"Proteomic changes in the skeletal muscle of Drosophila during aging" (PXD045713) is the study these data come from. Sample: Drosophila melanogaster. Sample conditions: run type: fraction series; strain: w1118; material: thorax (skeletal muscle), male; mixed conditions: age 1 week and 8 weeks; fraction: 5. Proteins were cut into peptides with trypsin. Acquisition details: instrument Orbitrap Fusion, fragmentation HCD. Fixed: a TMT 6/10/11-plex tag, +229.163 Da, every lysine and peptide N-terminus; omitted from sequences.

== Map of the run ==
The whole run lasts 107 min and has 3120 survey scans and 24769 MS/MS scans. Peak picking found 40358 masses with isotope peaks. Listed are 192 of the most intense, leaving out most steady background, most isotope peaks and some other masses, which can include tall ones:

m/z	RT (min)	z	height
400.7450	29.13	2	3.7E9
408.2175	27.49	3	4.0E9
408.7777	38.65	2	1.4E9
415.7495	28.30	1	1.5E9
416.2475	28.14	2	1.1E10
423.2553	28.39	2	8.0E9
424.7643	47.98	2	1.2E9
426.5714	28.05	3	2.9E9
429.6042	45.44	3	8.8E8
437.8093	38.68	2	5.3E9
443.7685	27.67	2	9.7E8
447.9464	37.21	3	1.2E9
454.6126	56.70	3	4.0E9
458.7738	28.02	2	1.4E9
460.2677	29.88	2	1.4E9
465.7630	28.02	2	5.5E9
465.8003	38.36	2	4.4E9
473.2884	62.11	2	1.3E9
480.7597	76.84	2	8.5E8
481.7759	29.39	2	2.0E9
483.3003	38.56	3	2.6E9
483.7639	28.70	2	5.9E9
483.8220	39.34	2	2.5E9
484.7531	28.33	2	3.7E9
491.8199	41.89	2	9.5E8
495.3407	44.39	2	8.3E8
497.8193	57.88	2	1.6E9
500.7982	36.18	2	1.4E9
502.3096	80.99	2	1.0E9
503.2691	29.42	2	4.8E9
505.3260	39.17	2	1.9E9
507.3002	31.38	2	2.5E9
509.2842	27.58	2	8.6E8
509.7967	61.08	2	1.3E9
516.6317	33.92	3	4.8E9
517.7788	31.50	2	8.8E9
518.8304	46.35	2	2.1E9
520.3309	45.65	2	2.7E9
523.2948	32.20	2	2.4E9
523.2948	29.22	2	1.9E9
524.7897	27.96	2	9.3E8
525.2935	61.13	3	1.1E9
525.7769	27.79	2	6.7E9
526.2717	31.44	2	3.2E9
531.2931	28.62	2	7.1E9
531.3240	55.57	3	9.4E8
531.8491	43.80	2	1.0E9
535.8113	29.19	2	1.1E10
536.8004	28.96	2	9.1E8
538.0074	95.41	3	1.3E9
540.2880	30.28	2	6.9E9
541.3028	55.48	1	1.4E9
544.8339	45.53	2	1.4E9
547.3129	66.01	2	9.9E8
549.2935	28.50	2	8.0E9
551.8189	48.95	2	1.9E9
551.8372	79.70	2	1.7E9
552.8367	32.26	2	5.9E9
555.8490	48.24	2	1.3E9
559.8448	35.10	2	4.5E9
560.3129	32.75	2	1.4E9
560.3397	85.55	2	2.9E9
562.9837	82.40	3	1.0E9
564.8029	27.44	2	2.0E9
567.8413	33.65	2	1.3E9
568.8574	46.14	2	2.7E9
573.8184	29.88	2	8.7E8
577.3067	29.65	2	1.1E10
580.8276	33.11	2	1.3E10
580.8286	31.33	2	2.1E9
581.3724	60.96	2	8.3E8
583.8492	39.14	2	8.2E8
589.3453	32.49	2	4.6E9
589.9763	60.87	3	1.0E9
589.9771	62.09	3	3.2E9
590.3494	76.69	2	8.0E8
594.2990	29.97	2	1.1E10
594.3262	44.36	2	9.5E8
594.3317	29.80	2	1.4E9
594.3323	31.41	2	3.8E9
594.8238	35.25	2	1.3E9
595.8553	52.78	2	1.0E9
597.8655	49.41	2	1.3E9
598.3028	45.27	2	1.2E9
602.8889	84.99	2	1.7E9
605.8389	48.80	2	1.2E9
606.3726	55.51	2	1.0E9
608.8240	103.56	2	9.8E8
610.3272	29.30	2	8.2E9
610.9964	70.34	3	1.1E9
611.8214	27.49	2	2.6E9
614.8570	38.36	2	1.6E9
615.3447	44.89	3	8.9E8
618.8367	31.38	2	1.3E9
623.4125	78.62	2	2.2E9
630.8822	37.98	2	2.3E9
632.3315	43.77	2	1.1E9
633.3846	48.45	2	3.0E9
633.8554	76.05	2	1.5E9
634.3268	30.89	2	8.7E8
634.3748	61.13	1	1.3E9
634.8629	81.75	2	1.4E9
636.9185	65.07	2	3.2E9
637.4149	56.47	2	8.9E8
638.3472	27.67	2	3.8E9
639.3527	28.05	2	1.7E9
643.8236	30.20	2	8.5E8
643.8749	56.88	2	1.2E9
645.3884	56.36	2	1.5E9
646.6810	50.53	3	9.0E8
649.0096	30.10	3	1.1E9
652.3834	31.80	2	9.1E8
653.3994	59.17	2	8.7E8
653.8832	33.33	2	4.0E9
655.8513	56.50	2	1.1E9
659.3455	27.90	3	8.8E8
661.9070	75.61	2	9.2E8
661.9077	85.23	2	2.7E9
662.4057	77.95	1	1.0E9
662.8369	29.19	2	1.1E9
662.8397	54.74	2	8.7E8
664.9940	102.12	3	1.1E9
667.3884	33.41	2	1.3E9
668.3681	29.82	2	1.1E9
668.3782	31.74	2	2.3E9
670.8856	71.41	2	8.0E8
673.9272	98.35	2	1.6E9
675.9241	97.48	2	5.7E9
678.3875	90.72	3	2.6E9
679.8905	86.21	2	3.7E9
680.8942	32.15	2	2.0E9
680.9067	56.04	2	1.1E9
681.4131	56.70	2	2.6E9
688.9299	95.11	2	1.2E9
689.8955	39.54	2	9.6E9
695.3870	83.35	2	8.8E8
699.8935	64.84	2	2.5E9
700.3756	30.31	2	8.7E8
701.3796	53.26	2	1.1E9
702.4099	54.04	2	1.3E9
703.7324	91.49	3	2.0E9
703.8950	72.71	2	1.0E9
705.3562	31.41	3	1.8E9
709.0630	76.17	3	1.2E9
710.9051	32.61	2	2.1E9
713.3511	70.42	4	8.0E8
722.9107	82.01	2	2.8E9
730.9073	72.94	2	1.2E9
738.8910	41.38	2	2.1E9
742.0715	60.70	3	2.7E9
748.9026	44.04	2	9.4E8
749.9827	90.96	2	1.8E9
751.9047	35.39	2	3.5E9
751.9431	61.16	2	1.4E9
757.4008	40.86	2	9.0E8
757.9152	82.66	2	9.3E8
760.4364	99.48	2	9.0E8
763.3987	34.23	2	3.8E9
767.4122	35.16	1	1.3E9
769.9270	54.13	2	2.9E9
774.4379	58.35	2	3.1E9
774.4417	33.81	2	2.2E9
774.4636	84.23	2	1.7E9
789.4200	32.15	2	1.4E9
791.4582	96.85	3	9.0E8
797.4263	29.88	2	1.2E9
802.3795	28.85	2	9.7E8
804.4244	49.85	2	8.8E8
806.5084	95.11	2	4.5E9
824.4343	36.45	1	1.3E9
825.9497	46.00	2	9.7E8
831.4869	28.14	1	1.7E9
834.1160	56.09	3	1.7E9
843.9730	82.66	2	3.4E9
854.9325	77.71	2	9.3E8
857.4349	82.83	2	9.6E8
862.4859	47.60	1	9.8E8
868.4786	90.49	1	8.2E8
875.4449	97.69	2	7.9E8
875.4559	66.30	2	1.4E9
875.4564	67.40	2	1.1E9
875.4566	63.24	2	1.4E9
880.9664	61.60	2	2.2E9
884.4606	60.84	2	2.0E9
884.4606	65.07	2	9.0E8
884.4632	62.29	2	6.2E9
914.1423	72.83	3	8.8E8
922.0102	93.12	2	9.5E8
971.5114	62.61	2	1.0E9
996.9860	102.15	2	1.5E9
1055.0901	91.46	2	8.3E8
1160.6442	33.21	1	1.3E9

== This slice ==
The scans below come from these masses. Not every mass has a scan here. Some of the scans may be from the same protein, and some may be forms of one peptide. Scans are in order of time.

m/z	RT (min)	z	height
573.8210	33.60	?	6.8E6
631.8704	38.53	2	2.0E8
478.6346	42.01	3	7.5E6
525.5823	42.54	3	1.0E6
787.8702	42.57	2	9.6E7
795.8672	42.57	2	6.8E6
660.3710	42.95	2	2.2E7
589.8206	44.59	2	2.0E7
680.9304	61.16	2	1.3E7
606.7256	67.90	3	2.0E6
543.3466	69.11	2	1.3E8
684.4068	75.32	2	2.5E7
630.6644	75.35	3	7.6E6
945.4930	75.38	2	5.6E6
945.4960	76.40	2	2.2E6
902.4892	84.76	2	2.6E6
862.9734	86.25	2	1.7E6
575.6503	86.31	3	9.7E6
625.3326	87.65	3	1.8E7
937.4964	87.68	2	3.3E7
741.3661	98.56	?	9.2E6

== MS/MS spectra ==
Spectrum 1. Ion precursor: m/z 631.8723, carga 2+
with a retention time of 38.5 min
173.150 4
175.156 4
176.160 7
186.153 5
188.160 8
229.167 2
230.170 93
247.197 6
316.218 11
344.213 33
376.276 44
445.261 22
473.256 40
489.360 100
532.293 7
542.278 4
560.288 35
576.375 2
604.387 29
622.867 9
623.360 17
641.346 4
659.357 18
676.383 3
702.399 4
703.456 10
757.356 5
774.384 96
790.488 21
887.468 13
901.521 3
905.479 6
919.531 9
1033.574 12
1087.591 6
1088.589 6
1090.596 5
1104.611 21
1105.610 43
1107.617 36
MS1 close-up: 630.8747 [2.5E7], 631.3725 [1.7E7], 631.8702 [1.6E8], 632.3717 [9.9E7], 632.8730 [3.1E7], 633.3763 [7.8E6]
Fragment assignments: 230.170 cleaved tag | 316.218 a1 | 344.213 b1 | 376.276 y1 | 445.261 a2 | 473.256 b2 | 489.360 y2 | 532.293 a3 | 542.278 b3-H2O | 560.288 b3 | 604.387 y3 | 622.867 precursor-H2O^2+ | 623.360 precursor-NH3^2+ | 641.346 b4-H2O | 659.357 b4 | 703.456 y4 | 757.356 b5-NH3 | 774.384 b5 | 790.488 y5 | 887.468 b6 | 901.521 y6-H2O | 919.531 y6
What it could be:
  NESVDLK (confidence 99%)
Source protein: GH04176p (Sip1, Q7K5M6)

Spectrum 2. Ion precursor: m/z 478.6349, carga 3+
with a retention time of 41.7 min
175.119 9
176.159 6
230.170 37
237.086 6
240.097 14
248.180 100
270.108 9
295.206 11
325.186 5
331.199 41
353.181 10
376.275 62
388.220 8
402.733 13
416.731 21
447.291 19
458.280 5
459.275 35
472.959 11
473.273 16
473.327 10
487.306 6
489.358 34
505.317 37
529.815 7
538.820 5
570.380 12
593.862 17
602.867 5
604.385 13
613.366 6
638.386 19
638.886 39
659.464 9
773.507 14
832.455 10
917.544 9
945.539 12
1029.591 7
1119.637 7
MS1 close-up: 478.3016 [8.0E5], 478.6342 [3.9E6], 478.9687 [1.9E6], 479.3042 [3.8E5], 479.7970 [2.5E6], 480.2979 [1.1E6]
Fragment assignments: 230.170 cleaved tag | 376.275 y1 | 388.220 b4^2+ | 416.731 b5^2+ | 472.959 precursor-NH3^3+ | 473.273 b6^2+ | 489.358 y2 | 529.815 b7^2+ | 659.464 y4 | 832.455 b5 | 917.544 a6 | 945.539 b6
What it could be:
  RM(ox)IEGILK (confidence 50%)
Source protein: Elongin-B (EloB, O44226), if the peptide is right

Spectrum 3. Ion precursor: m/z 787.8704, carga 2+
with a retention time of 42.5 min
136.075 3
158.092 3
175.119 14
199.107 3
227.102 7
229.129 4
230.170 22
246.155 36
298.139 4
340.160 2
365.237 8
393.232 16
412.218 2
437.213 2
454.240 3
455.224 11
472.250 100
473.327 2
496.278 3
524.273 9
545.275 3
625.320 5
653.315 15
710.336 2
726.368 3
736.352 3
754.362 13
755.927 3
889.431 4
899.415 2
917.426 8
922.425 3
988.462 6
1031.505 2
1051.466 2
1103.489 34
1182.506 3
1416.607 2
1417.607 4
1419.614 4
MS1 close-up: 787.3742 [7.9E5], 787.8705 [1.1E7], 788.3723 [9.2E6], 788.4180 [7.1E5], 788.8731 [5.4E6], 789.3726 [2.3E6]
Fragment assignments: 136.075 imm Y | 158.092 y1-NH3 | 175.119 y1 | 199.107 int PE-CO | 227.102 int PE | 229.129 y2-NH3 | 230.170 cleaved tag | 246.155 y2 | 298.139 int PEA | 365.237 a1 | 393.232 b1 | 454.240 y4-H2O | 455.224 y4-NH3 | 472.250 y4 | 496.278 a2 | 524.273 b2 | 625.320 a3 | 653.315 b3 | 726.368 a4 | 736.352 b4-H2O | 754.362 b4 | 889.431 a5 | 899.415 b5-H2O | 917.426 b5 | 922.425 y8 | 988.462 b6 | 1051.466 y9 | 1103.489 b7 | 1182.506 y10
What it could be:
  YMETYADPEAR (confidence 99%)
Source protein: Acetyl-CoA carboxylase, isoform A (Acc, A1Z784)

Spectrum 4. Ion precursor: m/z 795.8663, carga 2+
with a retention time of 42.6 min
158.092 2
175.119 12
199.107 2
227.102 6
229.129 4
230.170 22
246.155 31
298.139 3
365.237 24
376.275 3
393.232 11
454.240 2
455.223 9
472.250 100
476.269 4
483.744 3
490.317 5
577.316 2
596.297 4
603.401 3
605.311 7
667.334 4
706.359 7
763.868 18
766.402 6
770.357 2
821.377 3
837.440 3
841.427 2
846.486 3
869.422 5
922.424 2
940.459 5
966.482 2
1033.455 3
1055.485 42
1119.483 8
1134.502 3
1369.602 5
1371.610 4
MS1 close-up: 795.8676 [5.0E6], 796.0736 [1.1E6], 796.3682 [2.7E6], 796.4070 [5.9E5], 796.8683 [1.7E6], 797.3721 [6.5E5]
Against scan 3, the neutral mass is about 15.99 Da heavier. Shared peaks include scan 3's b1, y1, y2, y4 and y8. Moved by the same mass: scan 3's b4 to 770.357, b7 to 1119.483.
Fragment assignments: 158.092 y1-NH3 | 175.119 y1 | 199.107 int PE-CO | 227.102 int PE | 229.129 y2-NH3 | 230.170 cleaved tag | 246.155 y2 | 298.139 int PEA | 365.237 a1 | 393.232 b1 | 454.240 y4-H2O | 455.223 y4-NH3 | 472.250 y4 | 476.269 b2-CH4SO | 605.311 b3-CH4SO | 706.359 b4-CH4SO | 763.868 precursor-CH4SO^2+ | 770.357 b4 | 821.377 y7 | 869.422 b5-CH4SO | 922.424 y8 | 940.459 b6-CH4SO | 1033.455 y9-H2O | 1055.485 b7-CH4SO | 1119.483 b7 | 1134.502 y10-CH4SO
What it could be:
  YM(ox)ETYADPEAR (confidence 99%)
Source protein: Acetyl-CoA carboxylase, isoform A (Acc, A1Z784)

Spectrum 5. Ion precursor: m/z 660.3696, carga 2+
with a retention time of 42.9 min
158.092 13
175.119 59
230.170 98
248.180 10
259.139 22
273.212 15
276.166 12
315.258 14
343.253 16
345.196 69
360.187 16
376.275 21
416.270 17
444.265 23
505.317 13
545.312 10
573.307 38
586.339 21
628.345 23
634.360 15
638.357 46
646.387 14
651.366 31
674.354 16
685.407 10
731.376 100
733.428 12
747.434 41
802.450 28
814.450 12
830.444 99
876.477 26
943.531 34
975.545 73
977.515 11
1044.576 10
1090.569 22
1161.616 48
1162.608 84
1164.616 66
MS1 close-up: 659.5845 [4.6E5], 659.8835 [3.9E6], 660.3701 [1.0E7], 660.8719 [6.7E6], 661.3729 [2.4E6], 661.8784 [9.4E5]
Fragment assignments: 158.092 y1-NH3 | 175.119 y1 | 230.170 cleaved tag | 259.139 y2-NH3 | 276.166 y2 | 345.196 b1 | 360.187 y3-NH3 | 416.270 a2 | 444.265 b2 | 545.312 a3 | 573.307 b3 | 646.387 y6 | 651.366 precursor-H2O^2+ | 674.354 b4 | 731.376 b5 | 747.434 y7 | 802.450 a6 | 830.444 b6 | 876.477 y8 | 943.531 b7 | 975.545 y9 | 1044.576 b8
What it could be:
  DVETGVLTTR (confidence 99%)
Source protein: FI20903p1 (CG40498-RF, A8Y4V5)
Probable second peptide in the scan: LNEVEEK [z=2] - 376.275 y1 | 505.317 y2 | 586.339 b3 | 634.360 y3 | 685.407 b4 | 733.428 y4 | 814.450 b5

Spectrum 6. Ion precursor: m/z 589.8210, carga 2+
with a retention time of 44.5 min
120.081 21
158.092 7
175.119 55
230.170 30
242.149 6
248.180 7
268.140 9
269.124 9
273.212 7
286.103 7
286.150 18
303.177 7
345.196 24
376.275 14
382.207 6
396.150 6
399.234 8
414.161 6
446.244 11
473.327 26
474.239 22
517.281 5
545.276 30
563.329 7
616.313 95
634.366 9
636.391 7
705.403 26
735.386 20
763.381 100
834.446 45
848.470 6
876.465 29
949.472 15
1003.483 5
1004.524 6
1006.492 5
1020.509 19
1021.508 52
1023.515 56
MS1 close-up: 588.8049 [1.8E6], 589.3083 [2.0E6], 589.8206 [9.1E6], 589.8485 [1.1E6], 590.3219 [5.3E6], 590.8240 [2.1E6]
Fragment assignments: 120.081 imm F | 158.092 y1-NH3 | 175.119 y1 | 230.170 cleaved tag | 242.149 int LQ | 286.150 y2-NH3 | 303.177 y2 | 345.196 b1 | 399.234 y3-NH3 | 446.244 a2 | 474.239 b2 | 517.281 a3 | 545.276 b3 | 563.329 y4 | 616.313 b4 | 634.366 y5 | 705.403 y6 | 735.386 a5 | 763.381 b5 | 834.446 y7 | 848.470 a6 | 876.465 b6 | 1004.524 b7
What it could be:
  DEAAFLQR (confidence 99%)
Source protein: dynamin GTPase (Drp1, Q8IHG0)

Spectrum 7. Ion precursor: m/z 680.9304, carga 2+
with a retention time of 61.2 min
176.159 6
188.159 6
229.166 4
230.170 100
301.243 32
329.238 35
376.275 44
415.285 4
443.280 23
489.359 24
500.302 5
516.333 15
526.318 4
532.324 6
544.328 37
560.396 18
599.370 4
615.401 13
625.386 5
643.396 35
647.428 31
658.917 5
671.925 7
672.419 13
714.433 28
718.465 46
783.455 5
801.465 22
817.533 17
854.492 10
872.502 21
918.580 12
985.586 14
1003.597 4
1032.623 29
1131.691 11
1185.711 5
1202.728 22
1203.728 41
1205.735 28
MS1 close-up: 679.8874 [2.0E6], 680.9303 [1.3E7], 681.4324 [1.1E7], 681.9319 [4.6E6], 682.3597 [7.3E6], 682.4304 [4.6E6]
Fragment assignments: 230.170 cleaved tag | 301.243 a1 | 329.238 b1 | 376.275 y1 | 415.285 a2 | 443.280 b2 | 489.359 y2 | 516.333 a3 | 526.318 b3-H2O | 544.328 b3 | 560.396 y3 | 615.401 a4 | 625.386 b4-H2O | 643.396 b4 | 647.428 y4 | 671.925 precursor-H2O^2+ | 672.419 precursor-NH3^2+ | 714.433 b5 | 718.465 y5 | 783.455 b6-H2O | 801.465 b6 | 817.533 y6 | 854.492 b7-H2O | 872.502 b7 | 918.580 y7 | 985.586 b8 | 1032.623 y8
What it could be:
  VNTVASALK (confidence 99%)
Source protein: Bestrophin 1, isoform C (Best1, A0A0B4K651)

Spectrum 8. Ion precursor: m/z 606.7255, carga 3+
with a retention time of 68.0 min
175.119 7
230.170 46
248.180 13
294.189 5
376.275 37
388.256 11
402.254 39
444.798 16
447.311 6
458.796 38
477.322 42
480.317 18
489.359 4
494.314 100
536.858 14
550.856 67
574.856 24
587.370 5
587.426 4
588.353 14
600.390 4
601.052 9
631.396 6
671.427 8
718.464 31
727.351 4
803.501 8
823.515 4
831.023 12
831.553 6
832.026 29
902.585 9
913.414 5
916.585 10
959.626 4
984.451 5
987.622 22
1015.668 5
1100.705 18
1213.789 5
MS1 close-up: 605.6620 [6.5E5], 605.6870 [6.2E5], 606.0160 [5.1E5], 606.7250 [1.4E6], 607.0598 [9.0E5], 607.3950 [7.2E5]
Fragment assignments: 230.170 cleaved tag | 294.189 y3-H2O^2+ | 376.275 y1 | 402.254 b3^2+ | 458.796 b4^2+ | 477.322 y2 | 494.314 b5^2+ | 550.856 b6^2+ | 587.370 y3-H2O | 587.426 b1 | 588.353 y3-NH3 | 601.052 precursor-NH3^3+ | 671.427 b8^2+ | 718.464 y4 | 803.501 b3 | 831.553 y5 | 902.585 y6 | 916.585 b4 | 959.626 a5 | 987.622 b5 | 1015.668 y7 | 1100.705 b6 | 1213.789 b7
What it could be:
  KSELALIQTK (confidence 99%)
Source protein: hydroxymethylbilane synthase (Hmbs, Q9W0G4)

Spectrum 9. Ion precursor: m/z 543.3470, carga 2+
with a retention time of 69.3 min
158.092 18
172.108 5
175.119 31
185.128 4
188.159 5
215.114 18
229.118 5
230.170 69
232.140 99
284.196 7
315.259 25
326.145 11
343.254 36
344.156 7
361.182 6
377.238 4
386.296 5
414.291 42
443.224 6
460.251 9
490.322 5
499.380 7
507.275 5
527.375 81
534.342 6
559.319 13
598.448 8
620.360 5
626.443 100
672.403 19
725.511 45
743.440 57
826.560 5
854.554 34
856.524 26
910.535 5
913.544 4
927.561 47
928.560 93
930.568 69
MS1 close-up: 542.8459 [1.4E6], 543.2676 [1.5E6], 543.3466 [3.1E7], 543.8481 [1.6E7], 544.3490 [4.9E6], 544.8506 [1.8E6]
Fragment assignments: 158.092 y1-NH3 | 175.119 y1 | 185.128 int AL | 215.114 y2-NH3 | 229.118 int VE | 230.170 cleaved tag | 232.140 y2 | 284.196 int ALV | 315.259 a1 | 343.254 b1 | 344.156 y3-NH3 | 361.182 y3 | 386.296 a2 | 414.291 b2 | 443.224 y4-NH3 | 460.251 y4 | 499.380 a3 | 527.375 b3 | 534.342 precursor-H2O^2+ | 559.319 y5 | 598.448 a4 | 626.443 b4 | 672.403 y6 | 725.511 b5 | 743.440 y7 | 826.560 a6 | 854.554 b6
What it could be:
  LALVVEGR (confidence 99%)
Source protein: Rho GDP-dissociation inhibitor 3 (RhoGDI, Q9VW59)

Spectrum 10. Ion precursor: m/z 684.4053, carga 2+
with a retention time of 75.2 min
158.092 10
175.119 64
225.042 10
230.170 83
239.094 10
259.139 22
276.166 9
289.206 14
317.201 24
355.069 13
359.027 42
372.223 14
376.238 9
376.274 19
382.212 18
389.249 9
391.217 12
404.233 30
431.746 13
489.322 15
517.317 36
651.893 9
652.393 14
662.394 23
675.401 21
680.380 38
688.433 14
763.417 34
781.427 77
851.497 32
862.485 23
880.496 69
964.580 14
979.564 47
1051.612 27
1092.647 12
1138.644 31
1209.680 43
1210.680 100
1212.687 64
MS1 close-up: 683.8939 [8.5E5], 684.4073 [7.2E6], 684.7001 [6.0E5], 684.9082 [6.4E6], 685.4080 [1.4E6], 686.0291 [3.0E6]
Fragment assignments: 158.092 y1-NH3 | 175.119 y1 | 230.170 cleaved tag | 259.139 y2-NH3 | 276.166 y2 | 289.206 a1 | 317.201 b1 | 372.223 y3-NH3 | 376.238 a2 | 389.249 y3 | 404.233 b2 | 489.322 a3 | 517.317 b3 | 675.401 precursor-H2O^2+ | 680.380 b4 | 688.433 y6 | 763.417 b5-H2O | 781.427 b5 | 851.497 y7 | 862.485 b6-H2O | 880.496 b6 | 964.580 y8 | 979.564 b7 | 1051.612 y9 | 1092.647 b8
What it could be:
  SSIYTVVLTR (confidence 99%)
Source protein: RH42907p (CG32032, Q8IGE3)

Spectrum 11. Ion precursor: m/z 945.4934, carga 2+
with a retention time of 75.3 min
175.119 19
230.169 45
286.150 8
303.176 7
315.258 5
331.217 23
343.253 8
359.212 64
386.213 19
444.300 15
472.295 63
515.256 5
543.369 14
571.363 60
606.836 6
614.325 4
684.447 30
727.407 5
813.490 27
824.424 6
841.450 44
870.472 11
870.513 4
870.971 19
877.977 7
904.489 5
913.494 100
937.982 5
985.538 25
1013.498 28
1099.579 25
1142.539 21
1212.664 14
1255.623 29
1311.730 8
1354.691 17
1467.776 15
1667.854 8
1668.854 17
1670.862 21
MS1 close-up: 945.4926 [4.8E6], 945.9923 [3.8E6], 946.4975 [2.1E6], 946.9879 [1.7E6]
Fragment assignments: 175.119 y1 | 230.169 cleaved tag | 286.150 y2-NH3 | 303.176 y2 | 331.217 a1 | 359.212 b1 | 386.213 y3-CH4SO | 444.300 a2 | 472.295 b2 | 515.256 y4-CH4SO | 543.369 a3 | 571.363 b3 | 614.325 y5-CH4SO | 684.447 b4 | 727.407 y6-CH4SO | 813.490 b5 | 841.450 y7-CH4SO | 870.513 b6 | 913.494 precursor-CH4SO^2+ | 985.538 b7 | 1013.498 y9-CH4SO | 1099.579 b8 | 1142.539 y10-CH4SO | 1212.664 b9 | 1255.623 y11-CH4SO | 1311.730 b10 | 1354.691 y12-CH4SO | 1467.776 y13-CH4SO
What it could be:
  ELVLEGDNLVEM(ox)QR (confidence 99%)
Source protein: Acetyl-CoA carboxylase, isoform A (Acc, A1Z784)

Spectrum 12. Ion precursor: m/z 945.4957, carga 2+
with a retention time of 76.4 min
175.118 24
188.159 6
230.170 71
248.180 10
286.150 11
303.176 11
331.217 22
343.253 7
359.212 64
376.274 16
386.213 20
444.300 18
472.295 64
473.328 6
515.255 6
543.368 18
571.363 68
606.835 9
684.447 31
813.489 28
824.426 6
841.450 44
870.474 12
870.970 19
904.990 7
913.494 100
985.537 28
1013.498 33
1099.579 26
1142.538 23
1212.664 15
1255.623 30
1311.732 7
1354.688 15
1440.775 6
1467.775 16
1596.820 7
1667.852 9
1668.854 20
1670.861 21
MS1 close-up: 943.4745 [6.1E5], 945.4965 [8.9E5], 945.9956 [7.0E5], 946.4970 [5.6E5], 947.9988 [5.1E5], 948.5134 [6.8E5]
The same precursor as scan 11. Recurring here: that scan's b4, b5, b7, b8, b9, b10, y1 and y2.
Fragment assignments: 175.118 y1 | 230.170 cleaved tag | 286.150 y2-NH3 | 303.176 y2 | 331.217 a1 | 359.212 b1 | 386.213 y3-CH4SO | 444.300 a2 | 472.295 b2 | 515.255 y4-CH4SO | 543.368 a3 | 571.363 b3 | 684.447 b4 | 813.489 b5 | 841.450 y7-CH4SO | 913.494 precursor-CH4SO^2+ | 985.537 b7 | 1013.498 y9-CH4SO | 1099.579 b8 | 1142.538 y10-CH4SO | 1212.664 b9 | 1255.623 y11-CH4SO | 1311.732 b10 | 1354.688 y12-CH4SO | 1440.775 b11 | 1467.775 y13-CH4SO
What it could be:
  ELVLEGDNLVEM(ox)QR (confidence 99%)
Source protein: Acetyl-CoA carboxylase, isoform A (Acc, A1Z784)

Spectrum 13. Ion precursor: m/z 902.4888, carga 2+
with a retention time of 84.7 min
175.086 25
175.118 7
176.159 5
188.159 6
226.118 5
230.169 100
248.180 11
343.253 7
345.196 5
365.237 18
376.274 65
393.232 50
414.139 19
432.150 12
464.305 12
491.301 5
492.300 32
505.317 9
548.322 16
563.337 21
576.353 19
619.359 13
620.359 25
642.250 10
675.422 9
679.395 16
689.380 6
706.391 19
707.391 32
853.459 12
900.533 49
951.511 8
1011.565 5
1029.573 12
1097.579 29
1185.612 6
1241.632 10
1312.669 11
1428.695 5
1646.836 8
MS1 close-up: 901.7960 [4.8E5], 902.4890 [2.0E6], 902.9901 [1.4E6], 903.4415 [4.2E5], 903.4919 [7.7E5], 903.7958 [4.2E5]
Fragment assignments: 230.169 cleaved tag | 365.237 a1 | 376.274 y1 | 393.232 b1 | 464.305 a2 | 491.301 y2 | 492.300 b2 | 548.322 y3 | 563.337 b3 | 619.359 y4 | 620.359 b4 | 679.395 a5 | 689.380 b5-H2O | 706.391 y5 | 707.391 b5 | 853.459 y6 | 951.511 b7 | 1097.579 y8 | 1185.612 b9 | 1241.632 y10 | 1312.669 y11 | 1428.695 b12
What it could be:
  YVAGSPFFSAGDK (confidence 99%)
Source protein: Probable cytochrome P450 309a1 (Cyp309a1, Q9VQD2)

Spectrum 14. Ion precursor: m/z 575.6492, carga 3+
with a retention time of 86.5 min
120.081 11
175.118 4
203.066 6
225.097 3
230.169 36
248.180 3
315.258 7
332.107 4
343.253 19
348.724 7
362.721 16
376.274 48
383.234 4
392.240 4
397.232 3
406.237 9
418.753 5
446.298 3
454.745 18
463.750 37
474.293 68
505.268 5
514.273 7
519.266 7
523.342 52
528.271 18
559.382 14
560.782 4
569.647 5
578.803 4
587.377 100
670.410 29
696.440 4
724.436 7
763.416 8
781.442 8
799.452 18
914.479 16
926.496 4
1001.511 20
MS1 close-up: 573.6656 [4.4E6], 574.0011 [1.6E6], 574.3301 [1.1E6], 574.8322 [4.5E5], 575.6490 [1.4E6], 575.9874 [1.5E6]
Fragment assignments: 120.081 imm F | 203.066 int SD | 225.097 int HS | 230.169 cleaved tag | 315.258 a1 | 332.107 int SDE | 343.253 b1 | 362.721 b4^2+ | 376.274 y1 | 397.232 b5-H2O^2+ | 406.237 b5^2+ | 446.298 a2 | 454.745 b6-H2O^2+ | 463.750 b6^2+ | 474.293 b2 | 519.266 b7-H2O^2+ | 523.342 y2 | 528.271 b7^2+ | 559.382 a3 | 560.782 y7-H2O^2+ | 569.647 precursor-H2O^3+ | 587.377 b3 | 670.410 y3 | 696.440 a4 | 724.436 b4 | 781.442 y4-H2O | 799.452 y4 | 914.479 y5 | 926.496 b6 | 1001.511 y6
What it could be:
  IMLHSDEFFK (confidence 99%)
Source protein: Protein Mo25 (Mo25, P91891)

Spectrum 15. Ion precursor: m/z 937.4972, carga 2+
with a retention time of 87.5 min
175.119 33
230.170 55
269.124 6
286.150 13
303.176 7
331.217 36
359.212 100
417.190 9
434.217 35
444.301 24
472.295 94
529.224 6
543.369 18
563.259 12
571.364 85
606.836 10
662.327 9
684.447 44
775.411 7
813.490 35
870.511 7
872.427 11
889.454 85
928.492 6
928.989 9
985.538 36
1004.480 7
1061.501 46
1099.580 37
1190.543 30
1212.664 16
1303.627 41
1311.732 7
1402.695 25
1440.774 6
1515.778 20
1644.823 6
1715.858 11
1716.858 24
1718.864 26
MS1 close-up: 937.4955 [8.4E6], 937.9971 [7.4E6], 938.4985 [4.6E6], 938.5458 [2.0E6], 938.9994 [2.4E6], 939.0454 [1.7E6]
Against scan 11, this peptide measures about 15.99 Da lighter. Recurring here: that scan's b5, b6, b7, b8, b9, b10, y1 and y2.
Fragment assignments: 175.119 y1 | 230.170 cleaved tag | 286.150 y2-NH3 | 303.176 y2 | 331.217 a1 | 359.212 b1 | 417.190 y3-NH3 | 434.217 y3 | 444.301 a2 | 472.295 b2 | 543.369 a3 | 563.259 y4 | 571.364 b3 | 662.327 y5 | 684.447 b4 | 775.411 y6 | 813.490 b5 | 870.511 b6 | 872.427 y7-NH3 | 889.454 y7 | 928.492 precursor-H2O^2+ | 928.989 precursor-NH3^2+ | 985.538 b7 | 1004.480 y8 | 1061.501 y9 | 1099.580 b8 | 1190.543 y10 | 1212.664 b9 | 1303.627 y11 | 1311.732 b10 | 1402.695 y12 | 1440.774 b11 | 1515.778 y13
What it could be:
  ELVLEGDNLVEMQR (confidence 99%)
Source protein: Acetyl-CoA carboxylase, isoform A (Acc, A1Z784)

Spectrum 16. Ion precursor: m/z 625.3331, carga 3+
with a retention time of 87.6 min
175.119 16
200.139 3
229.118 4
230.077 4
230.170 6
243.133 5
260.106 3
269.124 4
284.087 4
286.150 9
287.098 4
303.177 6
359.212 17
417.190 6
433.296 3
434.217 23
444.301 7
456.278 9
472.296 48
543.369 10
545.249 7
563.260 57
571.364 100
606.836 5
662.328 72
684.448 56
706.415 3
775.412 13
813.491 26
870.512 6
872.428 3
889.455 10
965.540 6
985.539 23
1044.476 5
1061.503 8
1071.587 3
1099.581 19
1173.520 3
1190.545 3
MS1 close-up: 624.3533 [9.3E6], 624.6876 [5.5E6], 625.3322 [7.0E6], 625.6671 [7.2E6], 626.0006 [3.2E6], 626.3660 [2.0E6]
Same neutral mass as scan 15, at another charge and at about the same time. Shared peaks include scan 15's y2, y3, y4, y5, y6, y7, y9 and y10.
Fragment assignments: 175.119 y1 | 229.118 int VE | 230.077 int DN | 230.170 cleaved tag | 243.133 int LE | 260.106 int MQ | 286.150 y2-NH3 | 287.098 int GDN | 303.177 y2 | 359.212 b1 | 417.190 y3-NH3 | 434.217 y3 | 444.301 a2 | 472.296 b2 | 543.369 a3 | 545.249 y4-H2O | 563.260 y4 | 571.364 b3 | 662.328 y5 | 684.448 b4 | 775.412 y6 | 813.491 b5 | 870.512 b6 | 872.428 y7-NH3 | 889.455 y7 | 985.539 b7 | 1044.476 y9-NH3 | 1061.503 y9 | 1071.587 a8 | 1099.581 b8 | 1173.520 y10-NH3 | 1190.545 y10
What it could be:
  ELVLEGDNLVEMQR (confidence 99%)
Source protein: Acetyl-CoA carboxylase, isoform A (Acc, A1Z784)

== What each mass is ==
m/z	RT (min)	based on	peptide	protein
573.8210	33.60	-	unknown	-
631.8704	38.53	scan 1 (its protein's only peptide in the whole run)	NESVDLK	Sip1 (rests on one peptide)
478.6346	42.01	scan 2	RM(ox)IEGILK (only a guess)	EloB, if the peptide is right
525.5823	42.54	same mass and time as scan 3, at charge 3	YMETYADPEAR	Acc
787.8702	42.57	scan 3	YMETYADPEAR	Acc
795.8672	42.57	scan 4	YM(ox)ETYADPEAR	Acc
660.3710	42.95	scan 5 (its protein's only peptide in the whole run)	DVETGVLTTR	FI20903p1 (A8Y4V5) (rests on one peptide)
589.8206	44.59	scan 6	DEAAFLQR	Drp1
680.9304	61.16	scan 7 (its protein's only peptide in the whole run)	VNTVASALK	Best1 (rests on one peptide)
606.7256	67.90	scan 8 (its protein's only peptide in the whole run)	KSELALIQTK	Hmbs (rests on one peptide)
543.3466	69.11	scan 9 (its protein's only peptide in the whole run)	LALVVEGR	RhoGDI (rests on one peptide)
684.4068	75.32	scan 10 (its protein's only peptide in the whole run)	SSIYTVVLTR	RH42907p (Q8IGE3) (rests on one peptide)
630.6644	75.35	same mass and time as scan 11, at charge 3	ELVLEGDNLVEM(ox)QR	Acc
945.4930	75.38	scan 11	ELVLEGDNLVEM(ox)QR	Acc
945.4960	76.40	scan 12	ELVLEGDNLVEM(ox)QR	Acc
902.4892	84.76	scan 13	YVAGSPFFSAGDK	Cyp309a1
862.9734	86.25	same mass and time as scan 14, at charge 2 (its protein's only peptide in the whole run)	IMLHSDEFFK	Mo25 (rests on one peptide)
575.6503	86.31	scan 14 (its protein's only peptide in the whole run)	IMLHSDEFFK	Mo25 (rests on one peptide)
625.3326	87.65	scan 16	ELVLEGDNLVEMQR	Acc
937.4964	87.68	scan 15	ELVLEGDNLVEMQR	Acc
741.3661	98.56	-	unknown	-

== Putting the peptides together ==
- Scans 3, 4, 11, 12, 15 and 16: 2 peptides of Acetyl-CoA carboxylase, isoform A (Acc, A1Z784). These scans cover residues 1768-1781 and 2235-2245 of its 2482 residues.